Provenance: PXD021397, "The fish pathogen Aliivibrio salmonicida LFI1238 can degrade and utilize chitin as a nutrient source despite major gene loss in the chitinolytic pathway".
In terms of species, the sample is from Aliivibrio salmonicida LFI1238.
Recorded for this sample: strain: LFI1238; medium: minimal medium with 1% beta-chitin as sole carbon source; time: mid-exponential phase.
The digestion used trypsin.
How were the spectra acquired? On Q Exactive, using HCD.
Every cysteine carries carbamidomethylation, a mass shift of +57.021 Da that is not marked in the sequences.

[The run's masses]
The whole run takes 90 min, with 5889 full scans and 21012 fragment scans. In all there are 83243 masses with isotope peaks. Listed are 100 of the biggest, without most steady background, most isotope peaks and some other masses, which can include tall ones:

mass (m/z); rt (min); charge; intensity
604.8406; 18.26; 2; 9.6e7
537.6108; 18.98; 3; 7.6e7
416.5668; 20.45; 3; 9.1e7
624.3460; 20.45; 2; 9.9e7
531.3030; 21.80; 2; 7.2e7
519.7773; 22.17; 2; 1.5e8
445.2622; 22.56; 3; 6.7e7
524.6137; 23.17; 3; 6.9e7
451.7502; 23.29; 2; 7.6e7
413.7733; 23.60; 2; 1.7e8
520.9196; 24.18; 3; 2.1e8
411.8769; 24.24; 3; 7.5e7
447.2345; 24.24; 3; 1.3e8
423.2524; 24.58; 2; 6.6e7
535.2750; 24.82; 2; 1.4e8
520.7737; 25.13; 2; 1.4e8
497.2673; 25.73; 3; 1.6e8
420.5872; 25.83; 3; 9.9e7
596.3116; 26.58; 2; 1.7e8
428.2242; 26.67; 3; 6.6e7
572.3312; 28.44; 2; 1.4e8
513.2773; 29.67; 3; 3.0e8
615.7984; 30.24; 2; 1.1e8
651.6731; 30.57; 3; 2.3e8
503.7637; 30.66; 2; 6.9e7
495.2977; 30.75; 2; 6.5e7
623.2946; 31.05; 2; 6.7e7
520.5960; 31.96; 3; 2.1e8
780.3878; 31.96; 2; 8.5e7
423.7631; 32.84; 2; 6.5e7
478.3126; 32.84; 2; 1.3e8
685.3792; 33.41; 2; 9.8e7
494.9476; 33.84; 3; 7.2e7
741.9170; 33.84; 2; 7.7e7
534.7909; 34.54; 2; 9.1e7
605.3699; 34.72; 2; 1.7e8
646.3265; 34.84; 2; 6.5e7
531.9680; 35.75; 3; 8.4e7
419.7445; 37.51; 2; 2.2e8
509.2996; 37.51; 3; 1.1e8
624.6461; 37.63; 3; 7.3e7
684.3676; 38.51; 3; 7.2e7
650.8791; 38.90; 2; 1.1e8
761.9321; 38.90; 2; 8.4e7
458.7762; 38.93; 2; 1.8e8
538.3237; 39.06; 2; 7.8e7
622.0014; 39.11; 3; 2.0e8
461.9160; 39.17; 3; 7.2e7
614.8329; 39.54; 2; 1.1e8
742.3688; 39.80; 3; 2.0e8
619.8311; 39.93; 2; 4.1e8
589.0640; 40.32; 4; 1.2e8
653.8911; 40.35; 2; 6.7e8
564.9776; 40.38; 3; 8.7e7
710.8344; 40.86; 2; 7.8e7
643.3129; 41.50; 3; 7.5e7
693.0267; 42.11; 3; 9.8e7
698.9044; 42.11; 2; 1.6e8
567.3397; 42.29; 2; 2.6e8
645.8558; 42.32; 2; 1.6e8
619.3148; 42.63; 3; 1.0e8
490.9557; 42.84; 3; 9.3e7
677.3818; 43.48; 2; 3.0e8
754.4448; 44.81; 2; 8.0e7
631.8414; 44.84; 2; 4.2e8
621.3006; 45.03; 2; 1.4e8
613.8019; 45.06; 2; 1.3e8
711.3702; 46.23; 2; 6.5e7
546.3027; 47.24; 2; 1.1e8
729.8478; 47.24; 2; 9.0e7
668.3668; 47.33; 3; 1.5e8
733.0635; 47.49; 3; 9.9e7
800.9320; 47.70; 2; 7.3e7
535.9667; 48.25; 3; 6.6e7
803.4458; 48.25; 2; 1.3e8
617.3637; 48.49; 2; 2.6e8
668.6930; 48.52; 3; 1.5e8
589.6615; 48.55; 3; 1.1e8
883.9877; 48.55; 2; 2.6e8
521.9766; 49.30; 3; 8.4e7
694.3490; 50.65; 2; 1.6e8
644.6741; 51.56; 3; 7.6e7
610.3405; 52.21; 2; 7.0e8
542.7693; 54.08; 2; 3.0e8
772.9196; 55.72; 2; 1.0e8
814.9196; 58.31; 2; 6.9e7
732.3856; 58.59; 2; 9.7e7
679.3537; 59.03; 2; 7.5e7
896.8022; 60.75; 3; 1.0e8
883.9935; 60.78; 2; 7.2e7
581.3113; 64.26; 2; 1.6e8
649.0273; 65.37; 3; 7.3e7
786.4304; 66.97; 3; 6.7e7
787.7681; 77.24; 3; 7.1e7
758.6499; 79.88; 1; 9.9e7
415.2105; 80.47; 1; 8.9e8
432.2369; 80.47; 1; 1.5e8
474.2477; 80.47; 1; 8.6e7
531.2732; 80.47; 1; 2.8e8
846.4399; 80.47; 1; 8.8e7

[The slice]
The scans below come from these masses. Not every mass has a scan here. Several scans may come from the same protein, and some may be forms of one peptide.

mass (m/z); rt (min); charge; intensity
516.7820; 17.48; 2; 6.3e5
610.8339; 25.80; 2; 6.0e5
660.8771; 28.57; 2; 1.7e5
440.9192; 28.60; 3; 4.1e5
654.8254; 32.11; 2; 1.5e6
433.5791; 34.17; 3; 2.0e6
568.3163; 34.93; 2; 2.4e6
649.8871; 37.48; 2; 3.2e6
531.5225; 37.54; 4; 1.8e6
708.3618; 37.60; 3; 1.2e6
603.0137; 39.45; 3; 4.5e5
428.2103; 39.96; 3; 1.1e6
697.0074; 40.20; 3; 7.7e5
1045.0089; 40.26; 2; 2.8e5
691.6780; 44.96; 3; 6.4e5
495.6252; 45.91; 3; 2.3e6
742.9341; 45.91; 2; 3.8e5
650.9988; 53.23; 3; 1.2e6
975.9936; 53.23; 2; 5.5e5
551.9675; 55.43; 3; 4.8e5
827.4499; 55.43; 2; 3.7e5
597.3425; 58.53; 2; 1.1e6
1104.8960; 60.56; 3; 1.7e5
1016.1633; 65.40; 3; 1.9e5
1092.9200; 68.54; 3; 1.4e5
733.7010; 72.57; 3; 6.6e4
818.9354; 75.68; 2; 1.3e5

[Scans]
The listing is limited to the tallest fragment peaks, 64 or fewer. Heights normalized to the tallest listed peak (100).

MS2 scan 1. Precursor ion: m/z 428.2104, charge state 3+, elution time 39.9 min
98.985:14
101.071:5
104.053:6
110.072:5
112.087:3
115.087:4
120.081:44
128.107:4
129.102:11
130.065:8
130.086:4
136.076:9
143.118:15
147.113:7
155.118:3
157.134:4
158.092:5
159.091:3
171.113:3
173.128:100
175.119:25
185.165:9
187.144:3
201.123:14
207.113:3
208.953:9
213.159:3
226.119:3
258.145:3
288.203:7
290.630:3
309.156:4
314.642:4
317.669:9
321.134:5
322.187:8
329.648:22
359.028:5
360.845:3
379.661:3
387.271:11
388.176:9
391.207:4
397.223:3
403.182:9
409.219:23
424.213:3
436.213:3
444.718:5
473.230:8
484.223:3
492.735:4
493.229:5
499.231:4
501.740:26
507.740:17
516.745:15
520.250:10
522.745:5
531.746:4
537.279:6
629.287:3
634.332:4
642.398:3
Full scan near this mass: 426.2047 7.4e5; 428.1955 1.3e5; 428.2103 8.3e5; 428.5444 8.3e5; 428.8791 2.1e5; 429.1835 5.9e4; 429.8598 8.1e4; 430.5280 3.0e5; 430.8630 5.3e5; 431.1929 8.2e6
Peak identities: none made
Proposed peptides: unknown

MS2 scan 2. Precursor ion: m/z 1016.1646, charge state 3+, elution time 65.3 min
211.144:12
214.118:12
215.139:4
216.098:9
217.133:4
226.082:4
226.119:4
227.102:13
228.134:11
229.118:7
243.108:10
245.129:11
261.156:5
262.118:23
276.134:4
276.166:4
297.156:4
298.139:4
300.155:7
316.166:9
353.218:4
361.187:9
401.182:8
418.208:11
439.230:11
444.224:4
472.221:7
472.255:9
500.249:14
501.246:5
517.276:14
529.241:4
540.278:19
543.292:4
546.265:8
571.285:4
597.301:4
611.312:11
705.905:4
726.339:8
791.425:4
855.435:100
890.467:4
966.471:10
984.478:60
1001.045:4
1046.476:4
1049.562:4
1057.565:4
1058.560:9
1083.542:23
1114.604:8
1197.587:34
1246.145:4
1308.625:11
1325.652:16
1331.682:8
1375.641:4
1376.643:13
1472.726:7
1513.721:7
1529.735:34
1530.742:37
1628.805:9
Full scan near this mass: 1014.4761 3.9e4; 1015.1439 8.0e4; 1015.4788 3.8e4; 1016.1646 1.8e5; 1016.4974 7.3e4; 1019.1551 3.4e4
Peak identities: {"855.435": "y7", "984.478": "y8", "1530.742": "y13 M+1", "1197.587": "y10", "1529.735": "y13", "1083.542": "y9", "262.118": "internal FN", "540.278": "y4", "1325.652": "y11", "517.276": "b5", "500.249": "b5-NH3", "227.102": "internal EP", "214.118": "internal NV", "418.208": "b4", "611.312": "y5", "245.129": "internal PF", "1308.625": "y11-NH3", "439.230": "y3", "243.108": "internal QN", "966.471": "y8-H2O", "361.187": "internal VFN", "316.166": "internal PFA", "1628.805": "y14", "401.182": "b4-NH3", "1472.726": "y12", "300.155": "internal ALD", "229.118": "internal LD", "571.285": "b6-NH3", "276.134": "internal FQ", "276.166": "y2", "297.156": "y5-H2O^2+", "217.133": "internal PF-CO"}
Proposed peptides:
1. GVFNVALDVDGACVVGFQNVEPFATYTR isolated at M+1 (99%)

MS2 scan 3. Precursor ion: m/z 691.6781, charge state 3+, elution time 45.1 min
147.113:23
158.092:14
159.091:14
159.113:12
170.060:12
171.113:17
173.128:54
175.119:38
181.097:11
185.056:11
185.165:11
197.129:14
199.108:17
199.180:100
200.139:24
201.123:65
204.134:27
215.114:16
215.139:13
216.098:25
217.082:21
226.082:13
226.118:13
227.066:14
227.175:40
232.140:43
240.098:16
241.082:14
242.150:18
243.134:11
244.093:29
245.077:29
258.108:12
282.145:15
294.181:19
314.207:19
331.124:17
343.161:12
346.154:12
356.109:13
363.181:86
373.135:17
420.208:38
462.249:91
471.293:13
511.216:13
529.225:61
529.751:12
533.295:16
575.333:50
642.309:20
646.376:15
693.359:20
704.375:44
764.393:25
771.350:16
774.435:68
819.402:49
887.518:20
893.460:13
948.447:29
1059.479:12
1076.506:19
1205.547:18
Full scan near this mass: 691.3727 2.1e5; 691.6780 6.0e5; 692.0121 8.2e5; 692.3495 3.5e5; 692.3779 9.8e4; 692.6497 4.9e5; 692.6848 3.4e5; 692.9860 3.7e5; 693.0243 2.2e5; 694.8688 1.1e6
Peak identities: {"199.180": "a2", "462.249": "y4", "363.181": "y3", "529.225": "internal PTTND", "575.333": "y5", "819.402": "y7", "704.375": "y6", "232.140": "y2", "227.175": "b2", "175.119": "y1", "948.447": "y8", "245.077": "internal ED", "216.098": "internal TN", "217.082": "internal ED-CO", "642.309": "internal PTTNDL", "1076.506": "y9", "1205.547": "y10", "199.108": "internal PT", "373.135": "internal QED", "171.113": "internal PT-CO", "331.124": "internal TND", "240.098": "internal EQ-H2O", "215.114": "y2-NH3", "158.092": "y1-NH3", "227.066": "internal ED-H2O", "215.139": "internal LE-CO", "529.751": "y9-H2O^2+", "346.154": "y3-NH3", "1059.479": "y9-NH3", "258.108": "internal EQ", "343.161": "internal NDL", "181.097": "internal PT-H2O", "243.134": "internal LE"}
Proposed peptides:
1. LIPTTNDLEQEDELVMGR (99%)
Apparently also in the isolation window: SLLSGPM(+15.99)GGDQQLGALISEGK (3+), giving y1 147.113, b2 201.123, y2 204.134, b3 314.207, y4 420.208, y5 533.295, y6 646.376, y8 774.435, y9 887.518

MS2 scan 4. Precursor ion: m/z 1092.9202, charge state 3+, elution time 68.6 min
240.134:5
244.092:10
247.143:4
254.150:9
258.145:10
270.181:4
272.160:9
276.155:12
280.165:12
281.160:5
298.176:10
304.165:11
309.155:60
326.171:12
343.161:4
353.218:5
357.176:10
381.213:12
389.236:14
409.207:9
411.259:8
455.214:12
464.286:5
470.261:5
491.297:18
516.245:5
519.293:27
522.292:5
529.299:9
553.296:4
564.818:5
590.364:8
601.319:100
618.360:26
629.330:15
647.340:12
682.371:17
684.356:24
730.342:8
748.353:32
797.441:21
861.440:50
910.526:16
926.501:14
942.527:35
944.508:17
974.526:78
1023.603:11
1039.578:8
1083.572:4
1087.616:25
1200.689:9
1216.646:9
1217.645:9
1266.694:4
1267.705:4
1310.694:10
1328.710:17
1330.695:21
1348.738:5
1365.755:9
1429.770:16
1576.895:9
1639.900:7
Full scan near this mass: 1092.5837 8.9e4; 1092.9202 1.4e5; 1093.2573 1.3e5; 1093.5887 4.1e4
Peak identities: {"601.319": "y5", "974.526": "y8", "309.155": "internal PPN", "861.440": "y7", "748.353": "y6", "519.293": "internal PPNPI", "618.360": "internal PPNPIV", "1087.616": "y9", "684.356": "y6-CH4SO", "797.441": "y7-CH4SO", "1330.695": "y11", "944.508": "b9", "1328.710": "b13", "910.526": "y8-CH4SO", "1429.770": "y12", "629.330": "b6-H2O", "389.236": "y3", "926.501": "b9-H2O", "647.340": "b6", "276.155": "y2", "455.214": "internal PDIE", "326.171": "internal PDI", "280.165": "internal PSI-H2O", "1023.603": "y9-CH4SO", "304.165": "b3", "244.092": "internal NE", "1310.694": "b13-H2O", "258.145": "y2-H2O", "298.176": "internal PSI", "357.176": "internal NEL", "254.150": "internal GLT-H2O", "1217.645": "y10 M+1", "1216.646": "y10", "1365.755": "y12-CH4SO", "272.160": "internal GLT", "1039.578": "b10-H2O", "411.259": "internal PSII", "730.342": "y6-H2O", "1639.900": "y14", "470.261": "internal NELI", "270.181": "internal VGL", "247.143": "b2", "553.296": "internal PIVNE", "343.161": "internal VNE", "1266.694": "y23^2+"}
Proposed peptides:
1. FVGLTEPSIIAAEPPNPIVNELIIM(+15.99)PDIEK isolated at M+1 (98%)

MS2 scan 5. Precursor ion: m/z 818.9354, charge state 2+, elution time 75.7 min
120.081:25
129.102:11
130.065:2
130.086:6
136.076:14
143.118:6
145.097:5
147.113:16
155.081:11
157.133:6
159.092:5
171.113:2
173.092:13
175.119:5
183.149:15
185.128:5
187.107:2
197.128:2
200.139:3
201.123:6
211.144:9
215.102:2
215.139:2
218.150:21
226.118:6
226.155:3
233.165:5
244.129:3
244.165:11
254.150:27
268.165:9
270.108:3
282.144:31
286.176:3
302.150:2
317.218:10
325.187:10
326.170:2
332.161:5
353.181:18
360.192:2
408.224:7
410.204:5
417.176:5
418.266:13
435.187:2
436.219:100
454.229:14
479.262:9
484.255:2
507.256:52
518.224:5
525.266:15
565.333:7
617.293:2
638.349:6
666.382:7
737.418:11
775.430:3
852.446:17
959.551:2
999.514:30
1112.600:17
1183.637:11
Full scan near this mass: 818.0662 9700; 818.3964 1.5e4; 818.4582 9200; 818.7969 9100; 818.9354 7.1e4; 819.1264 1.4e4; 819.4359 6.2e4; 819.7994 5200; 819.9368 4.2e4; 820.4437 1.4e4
Peak identities: {"436.219": "b5-H2O", "507.256": "b6-H2O", "282.144": "b3", "999.514": "y9", "254.150": "a3", "120.081": "imm F", "218.150": "y2", "353.181": "b4", "852.446": "y8", "1112.600": "y10", "147.113": "y1", "525.266": "b6", "454.229": "b5", "418.266": "y4", "173.092": "internal AT", "737.418": "y7", "1183.637": "y11", "129.102": "y1-H2O", "155.081": "internal AT-H2O", "325.187": "a4", "317.218": "y3", "268.165": "internal IAT-H2O", "666.382": "y6", "565.333": "y5", "201.123": "y2-NH3", "157.133": "internal IA-CO", "143.118": "internal GI-CO", "130.086": "y1-NH3", "226.118": "internal ATA-H2O", "638.349": "b7", "185.128": "internal IA", "145.097": "internal AT-CO", "286.176": "internal IAT", "200.139": "y2-H2O", "244.129": "internal ATA", "171.113": "internal GI", "435.187": "internal FDAT"}
Proposed peptides:
1. (-17.03)-QGIATALFDATFTVAK (99%)

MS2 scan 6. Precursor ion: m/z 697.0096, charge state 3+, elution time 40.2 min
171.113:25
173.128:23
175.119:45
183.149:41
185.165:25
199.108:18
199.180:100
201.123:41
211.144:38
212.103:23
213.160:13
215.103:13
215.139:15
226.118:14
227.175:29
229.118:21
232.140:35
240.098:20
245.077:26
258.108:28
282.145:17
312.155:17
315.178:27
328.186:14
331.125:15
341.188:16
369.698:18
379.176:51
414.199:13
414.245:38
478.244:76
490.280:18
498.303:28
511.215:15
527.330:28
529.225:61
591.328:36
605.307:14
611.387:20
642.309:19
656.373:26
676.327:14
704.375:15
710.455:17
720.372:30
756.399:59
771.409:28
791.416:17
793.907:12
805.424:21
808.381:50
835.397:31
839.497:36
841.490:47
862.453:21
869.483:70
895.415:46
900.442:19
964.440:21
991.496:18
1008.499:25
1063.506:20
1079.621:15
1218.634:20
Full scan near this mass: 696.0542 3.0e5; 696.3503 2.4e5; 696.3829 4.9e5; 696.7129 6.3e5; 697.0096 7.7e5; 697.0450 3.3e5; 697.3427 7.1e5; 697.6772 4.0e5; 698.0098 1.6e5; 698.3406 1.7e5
Compared with scan 3, the neutral mass is about 15.99 Da heavier. Recurring here: that scan's b2, y1 and y2. Shifted by that mass: that scan's y3 to 379.176, y4 to 478.244, y5 to 591.328, y6 to 720.372, y7 to 835.397.
Peak identities: {"199.180": "a2", "478.244": "y4", "529.225": "internal PTTND", "379.176": "y3", "175.119": "y1", "414.245": "y4-CH4SO", "591.328": "y5", "232.140": "y2", "835.397": "y7", "720.372": "y6", "227.175": "b2", "527.330": "y5-CH4SO", "315.178": "y3-CH4SO", "656.373": "y6-CH4SO", "964.440": "y8", "642.309": "internal PTTNDL", "900.442": "y8-CH4SO", "331.125": "internal TND", "414.199": "internal PTTN"}
Proposed peptides:
1. LIPTTNDLEQEDELVM(+15.99)GR (99%)
Apparently also in the isolation window: RIEAQTGLPLLSPFSNSEK (3+), giving b7 756.399, y7 808.381, b8 869.483, y8 895.415, y9 1008.499, b10 1079.621, y11 1218.634

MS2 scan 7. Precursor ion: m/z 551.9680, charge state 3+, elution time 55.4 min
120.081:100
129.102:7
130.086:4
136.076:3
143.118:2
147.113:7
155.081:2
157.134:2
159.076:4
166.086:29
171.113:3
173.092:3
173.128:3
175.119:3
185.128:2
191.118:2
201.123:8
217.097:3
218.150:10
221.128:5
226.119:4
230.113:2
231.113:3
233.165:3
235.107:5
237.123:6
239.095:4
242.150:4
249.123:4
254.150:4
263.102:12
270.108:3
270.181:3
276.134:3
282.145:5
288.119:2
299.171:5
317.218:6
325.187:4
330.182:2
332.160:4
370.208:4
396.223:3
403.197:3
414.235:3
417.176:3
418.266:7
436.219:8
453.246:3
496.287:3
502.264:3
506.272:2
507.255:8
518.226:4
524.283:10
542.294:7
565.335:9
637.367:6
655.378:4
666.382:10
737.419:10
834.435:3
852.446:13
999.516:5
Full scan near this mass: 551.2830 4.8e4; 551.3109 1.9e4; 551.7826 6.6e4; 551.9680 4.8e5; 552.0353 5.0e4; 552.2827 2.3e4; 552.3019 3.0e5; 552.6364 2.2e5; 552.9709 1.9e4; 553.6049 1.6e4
Compared with scan 5, this peptide measures about 17.03 Da heavier. Recurring here: that scan's y2, y3, y4, y5, y6, y7, y8 and y9. Moved by the same mass: scan 5's b3 to 299.171, b4 to 370.208, b6 to 542.294, b7 to 655.378.
Peak identities: {"120.081": "imm F", "852.446": "y8", "263.102": "internal FD", "666.382": "y6", "737.419": "y7", "524.283": "b6-H2O", "218.150": "y2", "565.335": "y5", "201.123": "y2-NH3", "147.113": "y1", "542.294": "b6", "129.102": "y1-H2O", "418.266": "y4", "317.218": "y3", "637.367": "b7-H2O", "999.516": "y9", "299.171": "b3", "221.128": "internal TF-CO", "282.145": "b3-NH3", "235.107": "internal FD-CO", "655.378": "b7", "130.086": "y1-NH3", "249.123": "internal TF", "370.208": "b4", "242.150": "internal GIA", "231.113": "internal TF-H2O", "173.092": "internal AT", "453.246": "b5-H2O", "834.435": "y8-H2O", "171.113": "internal GI", "270.108": "internal DAT-H2O", "155.081": "internal AT-H2O", "288.119": "internal DAT", "185.128": "internal IA", "143.118": "internal GI-CO", "157.134": "internal IA-CO"}
Proposed peptides:
1. QGIATALFDATFTVAK (99%)

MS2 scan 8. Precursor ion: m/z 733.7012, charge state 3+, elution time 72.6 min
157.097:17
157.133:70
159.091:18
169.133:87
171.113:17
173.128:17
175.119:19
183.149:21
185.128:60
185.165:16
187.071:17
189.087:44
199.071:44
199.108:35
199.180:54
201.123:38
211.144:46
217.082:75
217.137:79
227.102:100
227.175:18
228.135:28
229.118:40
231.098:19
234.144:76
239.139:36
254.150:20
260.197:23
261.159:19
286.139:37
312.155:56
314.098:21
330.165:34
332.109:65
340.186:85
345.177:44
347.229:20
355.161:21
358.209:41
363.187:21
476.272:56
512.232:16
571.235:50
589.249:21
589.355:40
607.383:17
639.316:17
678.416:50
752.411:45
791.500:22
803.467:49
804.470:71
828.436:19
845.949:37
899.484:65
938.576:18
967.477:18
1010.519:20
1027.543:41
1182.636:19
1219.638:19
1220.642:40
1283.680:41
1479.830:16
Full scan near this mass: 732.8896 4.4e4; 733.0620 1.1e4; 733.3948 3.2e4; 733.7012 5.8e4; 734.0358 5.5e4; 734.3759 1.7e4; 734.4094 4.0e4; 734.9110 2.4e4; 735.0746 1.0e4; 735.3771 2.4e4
Peak identities: {"340.186": "internal PEL", "234.144": "y2", "217.082": "b2", "899.484": "y7", "332.109": "b3", "476.272": "y4", "312.155": "internal IES-H2O", "571.235": "b6-H2O", "752.411": "y6", "345.177": "y3-H2O", "189.087": "a2", "199.071": "b2-H2O", "1027.543": "y8", "589.355": "y5", "330.165": "internal IES", "314.098": "b3-H2O", "589.249": "b6", "363.187": "y3", "1010.519": "y8-NH3"}
Proposed peptides:
1. DTDASVMPELIQFYIIESK (99%)

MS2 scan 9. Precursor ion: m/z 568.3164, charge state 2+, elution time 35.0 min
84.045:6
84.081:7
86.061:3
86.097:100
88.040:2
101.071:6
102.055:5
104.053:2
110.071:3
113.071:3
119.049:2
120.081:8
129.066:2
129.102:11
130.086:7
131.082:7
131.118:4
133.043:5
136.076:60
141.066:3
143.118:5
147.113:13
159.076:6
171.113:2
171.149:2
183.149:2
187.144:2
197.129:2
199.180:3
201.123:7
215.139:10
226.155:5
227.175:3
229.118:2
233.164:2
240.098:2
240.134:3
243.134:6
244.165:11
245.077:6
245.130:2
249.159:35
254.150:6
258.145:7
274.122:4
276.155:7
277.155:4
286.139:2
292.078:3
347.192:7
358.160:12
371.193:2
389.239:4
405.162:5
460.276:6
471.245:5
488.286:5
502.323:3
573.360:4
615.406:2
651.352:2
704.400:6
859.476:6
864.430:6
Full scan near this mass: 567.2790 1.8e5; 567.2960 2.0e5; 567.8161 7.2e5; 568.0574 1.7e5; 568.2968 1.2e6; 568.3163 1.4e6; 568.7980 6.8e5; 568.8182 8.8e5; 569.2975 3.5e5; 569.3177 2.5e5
Peak identities: {"86.097": "imm L/I", "136.076": "imm Y", "249.159": "a2", "147.113": "y1", "358.160": "internal IDE", "129.102": "y1-H2O", "215.139": "internal EI-CO", "258.145": "y2-H2O", "84.081": "imm K-NH3", "276.155": "y2", "201.123": "internal ID-CO", "130.086": "y1-NH3", "243.134": "internal EI", "245.077": "internal DE", "859.476": "y7", "84.045": "imm E-H2O", "471.245": "internal IDEI", "102.055": "imm E", "389.239": "y3", "277.155": "b2", "227.175": "internal IL", "502.323": "y4", "199.180": "internal IL-CO", "229.118": "internal ID", "615.406": "y5", "88.040": "imm D"}
Proposed peptides:
1. YIDEILIEK (99%)

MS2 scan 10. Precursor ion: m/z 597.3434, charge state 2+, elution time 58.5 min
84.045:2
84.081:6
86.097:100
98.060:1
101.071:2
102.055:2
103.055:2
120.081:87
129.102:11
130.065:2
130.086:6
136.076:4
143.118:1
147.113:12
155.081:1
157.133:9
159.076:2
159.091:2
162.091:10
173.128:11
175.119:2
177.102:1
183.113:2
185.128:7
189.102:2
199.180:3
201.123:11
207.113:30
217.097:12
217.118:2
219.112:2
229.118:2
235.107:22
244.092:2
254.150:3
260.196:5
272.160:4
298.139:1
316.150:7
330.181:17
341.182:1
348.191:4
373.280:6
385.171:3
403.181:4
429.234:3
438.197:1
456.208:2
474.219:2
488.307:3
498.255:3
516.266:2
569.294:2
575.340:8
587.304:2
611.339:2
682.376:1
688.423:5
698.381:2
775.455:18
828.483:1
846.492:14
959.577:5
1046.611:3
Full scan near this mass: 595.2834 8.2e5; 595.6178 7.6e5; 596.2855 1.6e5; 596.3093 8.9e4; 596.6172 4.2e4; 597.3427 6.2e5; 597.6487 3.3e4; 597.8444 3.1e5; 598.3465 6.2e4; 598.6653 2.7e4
Peak identities: {"86.097": "imm L/I", "120.081": "imm F", "207.113": "a2", "235.107": "b2", "775.455": "y7", "330.181": "b3-H2O", "846.492": "y8", "217.097": "b2-H2O", "147.113": "y1", "173.128": "internal SL-CO", "201.123": "internal SL", "129.102": "y1-H2O", "157.133": "internal LA-CO", "575.340": "y5", "185.128": "internal LA", "316.150": "internal LSD", "130.086": "y1-NH3", "84.081": "imm K-NH3", "373.280": "y3", "260.196": "y2", "688.423": "y6", "959.577": "y9", "272.160": "internal SLA", "403.181": "internal SLSD", "348.191": "b3", "254.150": "internal SLA-H2O", "488.307": "y4", "1046.611": "y10", "429.234": "internal LSDL", "229.118": "internal DL", "183.113": "internal SL-H2O", "159.076": "internal AS", "828.483": "y8-H2O", "298.139": "internal LSD-H2O"}
Proposed peptides:
1. FSLASLSDLLK (99%)

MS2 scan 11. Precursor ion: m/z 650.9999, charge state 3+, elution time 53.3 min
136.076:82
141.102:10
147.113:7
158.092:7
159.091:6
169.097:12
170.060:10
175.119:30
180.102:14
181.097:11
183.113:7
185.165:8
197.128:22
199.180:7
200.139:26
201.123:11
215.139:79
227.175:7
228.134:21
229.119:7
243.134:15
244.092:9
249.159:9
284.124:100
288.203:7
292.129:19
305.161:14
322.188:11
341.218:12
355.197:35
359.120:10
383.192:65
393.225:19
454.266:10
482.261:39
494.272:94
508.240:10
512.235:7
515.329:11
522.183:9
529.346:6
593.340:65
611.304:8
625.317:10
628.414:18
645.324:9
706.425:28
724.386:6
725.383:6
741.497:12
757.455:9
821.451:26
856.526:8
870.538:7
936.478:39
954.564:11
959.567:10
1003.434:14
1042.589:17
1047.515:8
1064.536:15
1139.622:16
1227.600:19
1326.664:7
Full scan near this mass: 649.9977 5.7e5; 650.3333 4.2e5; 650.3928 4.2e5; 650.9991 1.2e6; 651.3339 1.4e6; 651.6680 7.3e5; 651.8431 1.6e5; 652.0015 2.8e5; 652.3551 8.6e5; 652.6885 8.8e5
Peak identities: {"284.124": "internal PAD", "494.272": "y4", "136.076": "imm Y", "215.139": "a2", "593.340": "y5", "383.192": "internal PADV", "482.261": "internal PADVV", "936.478": "y8", "175.119": "y1", "706.425": "y6", "821.451": "y7", "393.225": "y3", "292.129": "internal YQ", "1227.600": "y10", "1064.536": "y9", "243.134": "b2", "305.161": "y2-NH3", "169.097": "internal PA", "322.188": "y2", "201.123": "internal VT", "141.102": "internal PA-CO", "508.240": "b5-H2O", "625.317": "b6", "359.120": "internal QDD", "645.324": "p-NH3^3+", "244.092": "internal QD", "522.183": "internal YQDD", "1047.515": "y9-NH3", "1326.664": "y11", "229.119": "internal DL", "183.113": "internal VT-H2O", "158.092": "y1-NH3", "724.386": "b7"}
Proposed peptides:
1. EIPADVVYQDDLVTAFR (99%)

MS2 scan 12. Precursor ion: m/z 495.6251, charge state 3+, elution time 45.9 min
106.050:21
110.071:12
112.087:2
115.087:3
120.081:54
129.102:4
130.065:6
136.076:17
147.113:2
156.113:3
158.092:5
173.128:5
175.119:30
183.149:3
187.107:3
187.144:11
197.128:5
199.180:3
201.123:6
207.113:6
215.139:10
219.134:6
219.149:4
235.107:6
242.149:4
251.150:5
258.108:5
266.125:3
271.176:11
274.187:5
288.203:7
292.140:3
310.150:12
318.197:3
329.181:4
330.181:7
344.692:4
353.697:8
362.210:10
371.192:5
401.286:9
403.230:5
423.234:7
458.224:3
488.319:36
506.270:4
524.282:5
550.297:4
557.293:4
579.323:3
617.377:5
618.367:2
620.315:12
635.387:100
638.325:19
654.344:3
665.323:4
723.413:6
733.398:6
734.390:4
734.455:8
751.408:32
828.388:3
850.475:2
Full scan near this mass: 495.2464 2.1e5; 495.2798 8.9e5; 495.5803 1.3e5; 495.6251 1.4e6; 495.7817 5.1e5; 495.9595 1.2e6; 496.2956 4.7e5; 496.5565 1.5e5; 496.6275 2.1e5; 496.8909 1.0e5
Peak identities: {"635.387": "y5", "120.081": "imm F", "488.319": "y4", "751.408": "b7", "175.119": "y1", "638.325": "b6", "310.150": "b3", "620.315": "b6-H2O", "110.071": "imm H", "271.176": "y2-NH3", "187.144": "internal LT-CO", "215.139": "internal LT", "401.286": "y3", "734.455": "y6", "423.234": "b4", "288.203": "y2", "235.107": "internal FS", "733.398": "b7-H2O", "201.123": "internal SI", "723.413": "a7", "207.113": "internal FS-CO", "173.128": "internal SI-CO", "524.282": "b5", "158.092": "y1-NH3", "617.377": "y5-H2O", "197.128": "internal LT-H2O", "251.150": "internal HL", "329.181": "internal LTN", "506.270": "b5-H2O", "292.140": "b3-H2O", "318.197": "y5^2+", "850.475": "b8", "112.087": "imm R-NH3"}
Proposed peptides:
1. ATHLTNLVFSILR (99%)

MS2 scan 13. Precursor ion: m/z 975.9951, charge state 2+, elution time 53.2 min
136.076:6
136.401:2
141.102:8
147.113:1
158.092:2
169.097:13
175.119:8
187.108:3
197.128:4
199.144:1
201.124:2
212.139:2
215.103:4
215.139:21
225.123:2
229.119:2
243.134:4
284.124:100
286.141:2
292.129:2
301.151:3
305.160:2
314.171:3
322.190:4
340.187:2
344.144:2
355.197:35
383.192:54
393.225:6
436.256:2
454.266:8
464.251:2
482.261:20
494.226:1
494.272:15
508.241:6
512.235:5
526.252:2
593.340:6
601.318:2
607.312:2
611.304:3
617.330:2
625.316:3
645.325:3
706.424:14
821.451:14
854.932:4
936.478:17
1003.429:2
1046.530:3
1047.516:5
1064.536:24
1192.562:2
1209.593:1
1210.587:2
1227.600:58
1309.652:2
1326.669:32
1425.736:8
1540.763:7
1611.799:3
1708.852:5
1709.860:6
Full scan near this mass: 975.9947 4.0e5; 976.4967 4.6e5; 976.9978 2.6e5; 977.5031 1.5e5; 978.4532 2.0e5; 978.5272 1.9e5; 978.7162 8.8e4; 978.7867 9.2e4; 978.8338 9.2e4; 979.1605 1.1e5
Same neutral mass as scan 11, at another charge and at about the same time. The peaks in common include that scan's y4, y5, y6, y7, y8, y9, y10 and y11.
Peak identities: {"284.124": "internal PAD", "1227.600": "y10", "383.192": "internal PADV", "1326.669": "y11", "1064.536": "y9", "215.139": "a2", "482.261": "internal PADVV", "936.478": "y8", "494.272": "y4", "706.424": "y6", "821.451": "y7", "169.097": "internal PA", "141.102": "internal PA-CO", "175.119": "y1", "1425.736": "y12", "1540.763": "y13", "593.340": "y5", "1709.860": "y15 M+1", "508.241": "b5-H2O", "136.076": "imm Y", "393.225": "y3", "1047.516": "y9-NH3", "1708.852": "y15", "243.134": "b2", "322.190": "y2", "215.103": "internal DV", "854.932": "y15^2+", "625.316": "b6", "1611.799": "y14", "314.171": "internal DVV", "645.325": "internal PADVVY", "1046.530": "y9-H2O", "187.108": "internal DV-CO", "607.312": "b6-H2O", "201.124": "internal VT", "229.119": "internal DL", "286.141": "internal ADV", "1210.587": "y10-H2O M+1", "340.187": "b3", "292.129": "internal YQ", "344.144": "internal DDL", "305.160": "y2-NH3", "1309.652": "y11-NH3", "526.252": "b5", "158.092": "y1-NH3", "225.123": "b2-H2O", "199.144": "internal VV", "1209.593": "y10-H2O"}
Proposed peptides:
1. EIPADVVYQDDLVTAFR (99%)

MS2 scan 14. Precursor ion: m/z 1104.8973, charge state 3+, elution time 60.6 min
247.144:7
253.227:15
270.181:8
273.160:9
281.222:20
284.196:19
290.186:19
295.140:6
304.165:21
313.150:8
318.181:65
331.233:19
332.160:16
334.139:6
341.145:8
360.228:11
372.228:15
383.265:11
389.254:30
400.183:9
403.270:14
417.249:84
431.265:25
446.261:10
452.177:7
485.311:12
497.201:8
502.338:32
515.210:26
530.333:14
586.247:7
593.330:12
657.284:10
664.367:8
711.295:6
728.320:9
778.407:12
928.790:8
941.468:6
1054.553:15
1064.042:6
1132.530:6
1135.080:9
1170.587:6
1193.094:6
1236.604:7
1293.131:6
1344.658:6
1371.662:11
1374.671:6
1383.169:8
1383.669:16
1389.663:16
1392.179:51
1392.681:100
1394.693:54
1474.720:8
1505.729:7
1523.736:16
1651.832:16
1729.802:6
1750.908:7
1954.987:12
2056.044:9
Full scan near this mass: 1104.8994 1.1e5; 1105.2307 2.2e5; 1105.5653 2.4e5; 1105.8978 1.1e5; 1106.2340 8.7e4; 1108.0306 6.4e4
Peak identities: none made
Proposed peptides: no peptide assigned

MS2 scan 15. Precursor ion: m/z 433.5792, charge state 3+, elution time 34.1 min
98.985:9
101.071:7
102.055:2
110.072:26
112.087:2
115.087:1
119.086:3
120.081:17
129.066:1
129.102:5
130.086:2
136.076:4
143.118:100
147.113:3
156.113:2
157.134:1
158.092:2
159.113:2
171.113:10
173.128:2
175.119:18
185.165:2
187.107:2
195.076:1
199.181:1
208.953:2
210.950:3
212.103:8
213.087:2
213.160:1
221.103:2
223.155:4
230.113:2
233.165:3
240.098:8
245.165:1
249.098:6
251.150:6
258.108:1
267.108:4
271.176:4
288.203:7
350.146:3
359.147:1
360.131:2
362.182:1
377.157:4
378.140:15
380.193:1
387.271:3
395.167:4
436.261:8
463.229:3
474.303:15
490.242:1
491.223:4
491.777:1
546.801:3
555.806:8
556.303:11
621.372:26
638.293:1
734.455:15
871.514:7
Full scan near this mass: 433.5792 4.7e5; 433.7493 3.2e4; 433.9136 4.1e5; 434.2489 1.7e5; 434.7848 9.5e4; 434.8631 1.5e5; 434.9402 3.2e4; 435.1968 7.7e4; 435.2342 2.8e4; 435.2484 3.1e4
Peak identities: {"143.118": "a2", "110.072": "imm H", "621.372": "y5", "175.119": "y1", "120.081": "imm F", "734.455": "y6", "474.303": "y4", "556.303": "y9-NH3^2+", "171.113": "b2", "436.261": "y7^2+", "240.098": "internal QE-H2O", "555.806": "y9-H2O^2+", "871.514": "y7", "101.071": "imm Q", "288.203": "y2", "251.150": "internal HL", "249.098": "internal EH-H2O", "267.108": "internal EH", "223.155": "internal HL-CO", "271.176": "a3", "377.157": "internal QEH-H2O", "395.167": "internal QEH", "387.271": "y3", "185.165": "internal VL-CO", "159.113": "internal SV-CO", "158.092": "y1-NH3", "230.113": "internal QE-CO", "112.087": "imm R-NH3", "187.107": "internal SV", "102.055": "imm E", "362.182": "internal EHL-H2O", "258.108": "internal QE", "491.777": "y8-H2O^2+", "213.160": "internal VL", "380.193": "internal EHL"}
Proposed peptides:
1. GIQEHLFSVLR (99%)

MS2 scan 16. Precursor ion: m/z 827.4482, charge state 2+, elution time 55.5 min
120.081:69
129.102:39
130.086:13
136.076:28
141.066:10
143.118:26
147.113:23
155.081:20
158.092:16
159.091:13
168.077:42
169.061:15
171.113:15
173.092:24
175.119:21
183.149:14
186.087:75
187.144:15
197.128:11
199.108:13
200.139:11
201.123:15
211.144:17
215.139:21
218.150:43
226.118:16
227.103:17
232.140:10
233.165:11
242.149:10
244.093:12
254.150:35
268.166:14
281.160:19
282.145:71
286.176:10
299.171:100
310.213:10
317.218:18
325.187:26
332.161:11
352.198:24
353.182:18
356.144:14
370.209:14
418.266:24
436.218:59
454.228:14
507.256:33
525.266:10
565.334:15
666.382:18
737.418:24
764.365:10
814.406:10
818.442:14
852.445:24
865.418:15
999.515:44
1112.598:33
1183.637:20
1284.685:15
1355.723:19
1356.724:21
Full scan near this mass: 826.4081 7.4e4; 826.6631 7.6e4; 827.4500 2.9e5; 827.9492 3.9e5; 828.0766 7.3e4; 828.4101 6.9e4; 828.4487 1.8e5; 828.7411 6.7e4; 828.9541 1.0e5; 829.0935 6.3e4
The same neutral mass as scan 7, in a different charge state and at about the same time. The peaks in common include that scan's y2, y3, y4, y5, y6, y7, y8 and y9.
Peak identities: {"299.171": "b3", "186.087": "b2", "282.145": "b3-NH3", "120.081": "imm F", "999.515": "y9", "218.150": "y2", "168.077": "b2-H2O", "129.102": "y1-H2O", "1112.598": "y10", "143.118": "internal GI-CO", "737.418": "y7", "173.092": "internal AT", "852.445": "y8", "418.266": "y4", "352.198": "b4-H2O", "147.113": "y1", "1356.724": "y13 M+1", "1183.637": "y11", "155.081": "internal AT-H2O", "1355.723": "y13", "281.160": "b3-H2O", "353.182": "b4-NH3", "317.218": "y3", "666.382": "y6", "158.092": "a2", "169.061": "b2-NH3", "1284.685": "y12", "565.334": "y5", "171.113": "internal GI", "201.123": "y2-NH3", "818.442": "p-H2O^2+", "268.166": "internal IAT-H2O", "370.209": "b4", "454.228": "b5-NH3", "130.086": "y1-NH3", "200.139": "y2-H2O", "286.176": "internal IAT", "242.149": "internal GIA", "525.266": "b6-NH3"}
Proposed peptides:
1. QGIATALFDATFTVAK (99%)

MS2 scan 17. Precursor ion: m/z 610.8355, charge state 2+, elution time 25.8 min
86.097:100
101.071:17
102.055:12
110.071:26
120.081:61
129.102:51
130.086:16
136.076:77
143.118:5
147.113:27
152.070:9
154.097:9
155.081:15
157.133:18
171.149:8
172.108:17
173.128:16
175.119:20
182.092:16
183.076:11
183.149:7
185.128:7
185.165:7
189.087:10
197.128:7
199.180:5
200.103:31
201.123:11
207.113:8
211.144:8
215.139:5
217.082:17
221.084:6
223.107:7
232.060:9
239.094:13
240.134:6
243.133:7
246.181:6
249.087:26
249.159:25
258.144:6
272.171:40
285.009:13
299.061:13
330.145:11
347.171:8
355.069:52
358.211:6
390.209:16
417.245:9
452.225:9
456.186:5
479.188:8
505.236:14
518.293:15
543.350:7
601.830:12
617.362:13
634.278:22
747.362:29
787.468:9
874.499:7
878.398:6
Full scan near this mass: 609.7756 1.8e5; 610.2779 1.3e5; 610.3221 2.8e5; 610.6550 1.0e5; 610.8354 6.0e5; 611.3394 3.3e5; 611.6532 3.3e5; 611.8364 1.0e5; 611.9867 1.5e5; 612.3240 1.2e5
Peak identities: {"86.097": "imm L/I", "120.081": "imm F", "129.102": "y1-H2O", "200.103": "b2", "147.113": "y1", "172.108": "a2", "101.071": "a1", "130.086": "y1-NH3", "182.092": "b2-H2O", "518.293": "y5", "617.362": "y6", "601.830": "p-H2O^2+", "183.076": "b2-NH3", "330.145": "b3-NH3", "417.245": "y4", "787.468": "y8", "347.171": "b3", "874.499": "y9", "240.134": "internal SGI-H2O", "258.144": "internal SGI", "246.181": "y2"}
Proposed peptides:
1. QAFSGIVTGNVK (99%)

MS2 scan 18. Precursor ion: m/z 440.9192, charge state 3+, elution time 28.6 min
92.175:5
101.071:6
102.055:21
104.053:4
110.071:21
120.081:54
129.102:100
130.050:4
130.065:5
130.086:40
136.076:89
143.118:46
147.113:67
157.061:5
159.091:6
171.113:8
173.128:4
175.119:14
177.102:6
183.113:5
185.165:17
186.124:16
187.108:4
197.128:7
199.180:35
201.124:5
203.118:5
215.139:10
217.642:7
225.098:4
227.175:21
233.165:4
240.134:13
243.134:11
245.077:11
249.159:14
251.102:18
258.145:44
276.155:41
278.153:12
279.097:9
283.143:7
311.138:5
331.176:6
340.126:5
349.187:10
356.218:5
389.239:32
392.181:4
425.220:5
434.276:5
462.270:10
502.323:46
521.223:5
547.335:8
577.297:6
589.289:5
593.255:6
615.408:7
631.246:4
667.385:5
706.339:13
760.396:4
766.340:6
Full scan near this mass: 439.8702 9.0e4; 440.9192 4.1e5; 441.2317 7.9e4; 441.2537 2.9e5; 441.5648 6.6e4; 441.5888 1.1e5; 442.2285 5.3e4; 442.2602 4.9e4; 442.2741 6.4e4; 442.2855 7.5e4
Against scan 9, this peptide measures about 185.12 Da heavier. Shared peaks include that scan's y1, y2, y3, y4 and y5. Moved by the same mass: that scan's b2 to 462.270 (b4 here).
Peak identities: {"129.102": "y1-H2O", "136.076": "imm Y", "147.113": "y1", "502.323": "y4", "258.145": "y2-H2O", "276.155": "y2", "130.086": "y1-NH3", "199.180": "internal IL-CO", "389.239": "y3", "227.175": "internal IL", "102.055": "imm E", "186.124": "b2", "706.339": "b6", "245.077": "internal DE", "243.134": "internal EI", "349.187": "b3", "215.139": "internal EI-CO", "462.270": "b4", "615.408": "y5", "577.297": "b5", "331.176": "b3-H2O", "521.223": "internal YIDE", "434.276": "a4", "356.218": "internal EIL", "392.181": "internal YID"}
Proposed peptides:
1. GKYIDEILIEK (99%)

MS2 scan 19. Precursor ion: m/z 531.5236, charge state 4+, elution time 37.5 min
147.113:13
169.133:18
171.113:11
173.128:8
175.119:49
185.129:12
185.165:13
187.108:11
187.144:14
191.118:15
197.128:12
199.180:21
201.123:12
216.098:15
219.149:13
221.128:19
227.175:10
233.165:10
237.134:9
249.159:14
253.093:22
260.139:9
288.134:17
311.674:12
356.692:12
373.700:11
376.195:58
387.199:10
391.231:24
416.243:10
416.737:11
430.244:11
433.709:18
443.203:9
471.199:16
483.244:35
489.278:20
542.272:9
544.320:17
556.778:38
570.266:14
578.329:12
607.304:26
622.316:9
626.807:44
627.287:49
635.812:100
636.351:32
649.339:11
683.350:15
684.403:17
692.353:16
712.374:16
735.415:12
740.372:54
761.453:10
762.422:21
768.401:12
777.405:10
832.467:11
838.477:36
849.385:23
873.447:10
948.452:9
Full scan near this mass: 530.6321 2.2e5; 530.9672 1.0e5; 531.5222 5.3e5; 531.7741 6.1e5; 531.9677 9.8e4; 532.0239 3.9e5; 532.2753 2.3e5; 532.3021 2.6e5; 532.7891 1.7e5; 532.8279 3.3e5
Peak identities: {"635.812": "y10^2+", "376.195": "y5^2+", "740.372": "b7", "627.287": "b6", "175.119": "y1", "626.807": "y10-H2O^2+", "556.778": "y8^2+", "483.244": "y7^2+", "607.304": "y9^2+", "849.385": "y6-NH3", "253.093": "internal DH", "199.180": "internal II-CO", "433.709": "y6^2+", "712.374": "a7", "471.199": "b4", "692.353": "y11^2+", "683.350": "y11-H2O^2+", "191.118": "a2", "570.266": "b5", "768.401": "y13-H2O^2+", "311.674": "y4^2+", "171.113": "internal GI", "777.405": "y13^2+", "227.175": "internal II", "542.272": "a5", "443.203": "a4", "237.134": "internal HV", "948.452": "y7-NH3"}
Proposed peptides:
1. AFDHVGIIGTFVDEQYRR (99%)
Apparently also in the isolation window: GGQVHLGLPVFNTVR (3+), giving y4 489.278, b7 649.339, y6 735.415, b8 762.422, y7 832.467

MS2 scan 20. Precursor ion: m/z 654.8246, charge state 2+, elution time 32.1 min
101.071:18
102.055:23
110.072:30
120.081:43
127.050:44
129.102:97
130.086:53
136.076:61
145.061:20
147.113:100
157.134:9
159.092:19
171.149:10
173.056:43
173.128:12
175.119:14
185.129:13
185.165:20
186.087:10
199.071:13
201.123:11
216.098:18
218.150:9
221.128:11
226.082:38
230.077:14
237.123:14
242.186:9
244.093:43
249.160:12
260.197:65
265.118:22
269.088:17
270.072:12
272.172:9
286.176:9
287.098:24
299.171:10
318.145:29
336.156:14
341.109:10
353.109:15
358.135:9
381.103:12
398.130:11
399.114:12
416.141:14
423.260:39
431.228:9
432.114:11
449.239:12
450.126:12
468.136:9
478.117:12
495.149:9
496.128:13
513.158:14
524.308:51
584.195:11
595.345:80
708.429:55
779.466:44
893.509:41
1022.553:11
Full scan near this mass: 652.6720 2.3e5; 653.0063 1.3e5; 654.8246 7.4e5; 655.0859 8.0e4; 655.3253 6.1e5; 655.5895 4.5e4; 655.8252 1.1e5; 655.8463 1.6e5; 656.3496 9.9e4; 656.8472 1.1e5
Peak identities: {"147.113": "y1", "129.102": "y1-H2O", "595.345": "y5", "260.197": "y2", "136.076": "imm Y", "708.429": "y6", "130.086": "y1-NH3", "524.308": "y4", "779.466": "y7", "244.093": "internal NE", "173.056": "b2", "893.509": "y8", "423.260": "y3", "226.082": "internal NE-H2O", "318.145": "internal ATY-H2O", "287.098": "b3", "102.055": "imm E", "265.118": "internal TY", "145.061": "a2", "216.098": "internal NE-CO", "269.088": "b3-H2O", "416.141": "b4", "336.156": "internal ATY", "230.077": "internal DN", "513.158": "b5-NH3", "237.123": "internal TY-CO", "185.129": "internal AL", "399.114": "b4-NH3", "449.239": "internal LATY", "270.072": "b3-NH3", "584.195": "b6-NH3", "1022.553": "y9", "398.130": "b4-H2O", "299.171": "internal NAL", "186.087": "internal NA", "157.134": "internal AL-CO", "286.176": "internal LAT", "242.186": "y2-H2O", "358.135": "internal NEN"}
Proposed peptides:
1. GDNENALATYLK (99%)

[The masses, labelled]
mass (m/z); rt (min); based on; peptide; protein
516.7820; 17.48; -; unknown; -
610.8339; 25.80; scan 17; QAFSGIVTGNVK; Pyrimidine/purine nucleotide 5'-monophosphate nucleosidase (B6EGG4)
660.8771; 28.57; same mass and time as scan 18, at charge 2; GKYIDEILIEK; Acetyltransferase (B6EL79)
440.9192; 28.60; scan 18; GKYIDEILIEK; Acetyltransferase (B6EL79)
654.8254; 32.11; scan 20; GDNENALATYLK; Acetyltransferase (B6EL79)
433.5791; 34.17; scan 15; GIQEHLFSVLR; Pyrimidine/purine nucleotide 5'-monophosphate nucleosidase (B6EGG4)
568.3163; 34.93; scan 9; YIDEILIEK; Acetyltransferase (B6EL79)
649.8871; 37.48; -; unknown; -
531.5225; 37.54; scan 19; AFDHVGIIGTFVDEQYRR; Acetyltransferase (B6EL79)
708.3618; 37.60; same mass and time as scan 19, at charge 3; AFDHVGIIGTFVDEQYRR; Acetyltransferase (B6EL79)
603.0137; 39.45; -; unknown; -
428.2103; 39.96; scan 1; unknown; -
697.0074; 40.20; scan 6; LIPTTNDLEQEDELVM(+15.99)GR; HIT family protein (B6EK30)
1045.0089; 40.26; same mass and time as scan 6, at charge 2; LIPTTNDLEQEDELVM(+15.99)GR; HIT family protein (B6EK30)
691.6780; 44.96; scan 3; LIPTTNDLEQEDELVMGR; HIT family protein (B6EK30)
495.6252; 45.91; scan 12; ATHLTNLVFSILR; Pyrimidine/purine nucleotide 5'-monophosphate nucleosidase (B6EGG4)
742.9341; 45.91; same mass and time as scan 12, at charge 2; ATHLTNLVFSILR; Pyrimidine/purine nucleotide 5'-monophosphate nucleosidase (B6EGG4)
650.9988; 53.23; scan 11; EIPADVVYQDDLVTAFR; HIT family protein (B6EK30)
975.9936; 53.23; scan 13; EIPADVVYQDDLVTAFR; HIT family protein (B6EK30)
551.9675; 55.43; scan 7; QGIATALFDATFTVAK; Acetyltransferase (B6EL79)
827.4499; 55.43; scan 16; QGIATALFDATFTVAK; Acetyltransferase (B6EL79)
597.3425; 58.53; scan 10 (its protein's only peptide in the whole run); FSLASLSDLLK; cheR (rests on one peptide)
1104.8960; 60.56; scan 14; unknown; -
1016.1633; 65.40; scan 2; GVFNVALDVDGACVVGFQNVEPFATYTR isolated at M+1; Acetyltransferase (B6EL79)
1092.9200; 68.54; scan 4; FVGLTEPSIIAAEPPNPIVNELIIM(+15.99)PDIEK isolated at M+1; Pyrimidine/purine nucleotide 5'-monophosphate nucleosidase (B6EGG4)
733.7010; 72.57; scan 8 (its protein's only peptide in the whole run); DTDASVMPELIQFYIIESK; histidine kinase (B6EQT3) (rests on one peptide)
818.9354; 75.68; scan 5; (-17.03)-QGIATALFDATFTVAK; Acetyltransferase (B6EL79)

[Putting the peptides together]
- Scans 2, 5, 7, 9, 16, 18, 19 and 20: 6 peptides of Acetyltransferase (VSAL_I1494, B6EL79). These scans cover residues 52-113, 126-137 and 154-164 of its 167 residues.
- Scans 3, 6, 11 and 13: 2 peptides of HIT family protein (VSAL_I1295, B6EK30). These scans cover residues 14-30 and 47-64 of its 116 residues.
- Scans 4, 12, 15 and 17: 4 peptides of Pyrimidine/purine nucleotide 5'-monophosphate nucleosidase (VSAL_I0695, B6EGG4). These scans cover residues 92-102, 122-134, 208-237 and 387-398 of its 452 residues.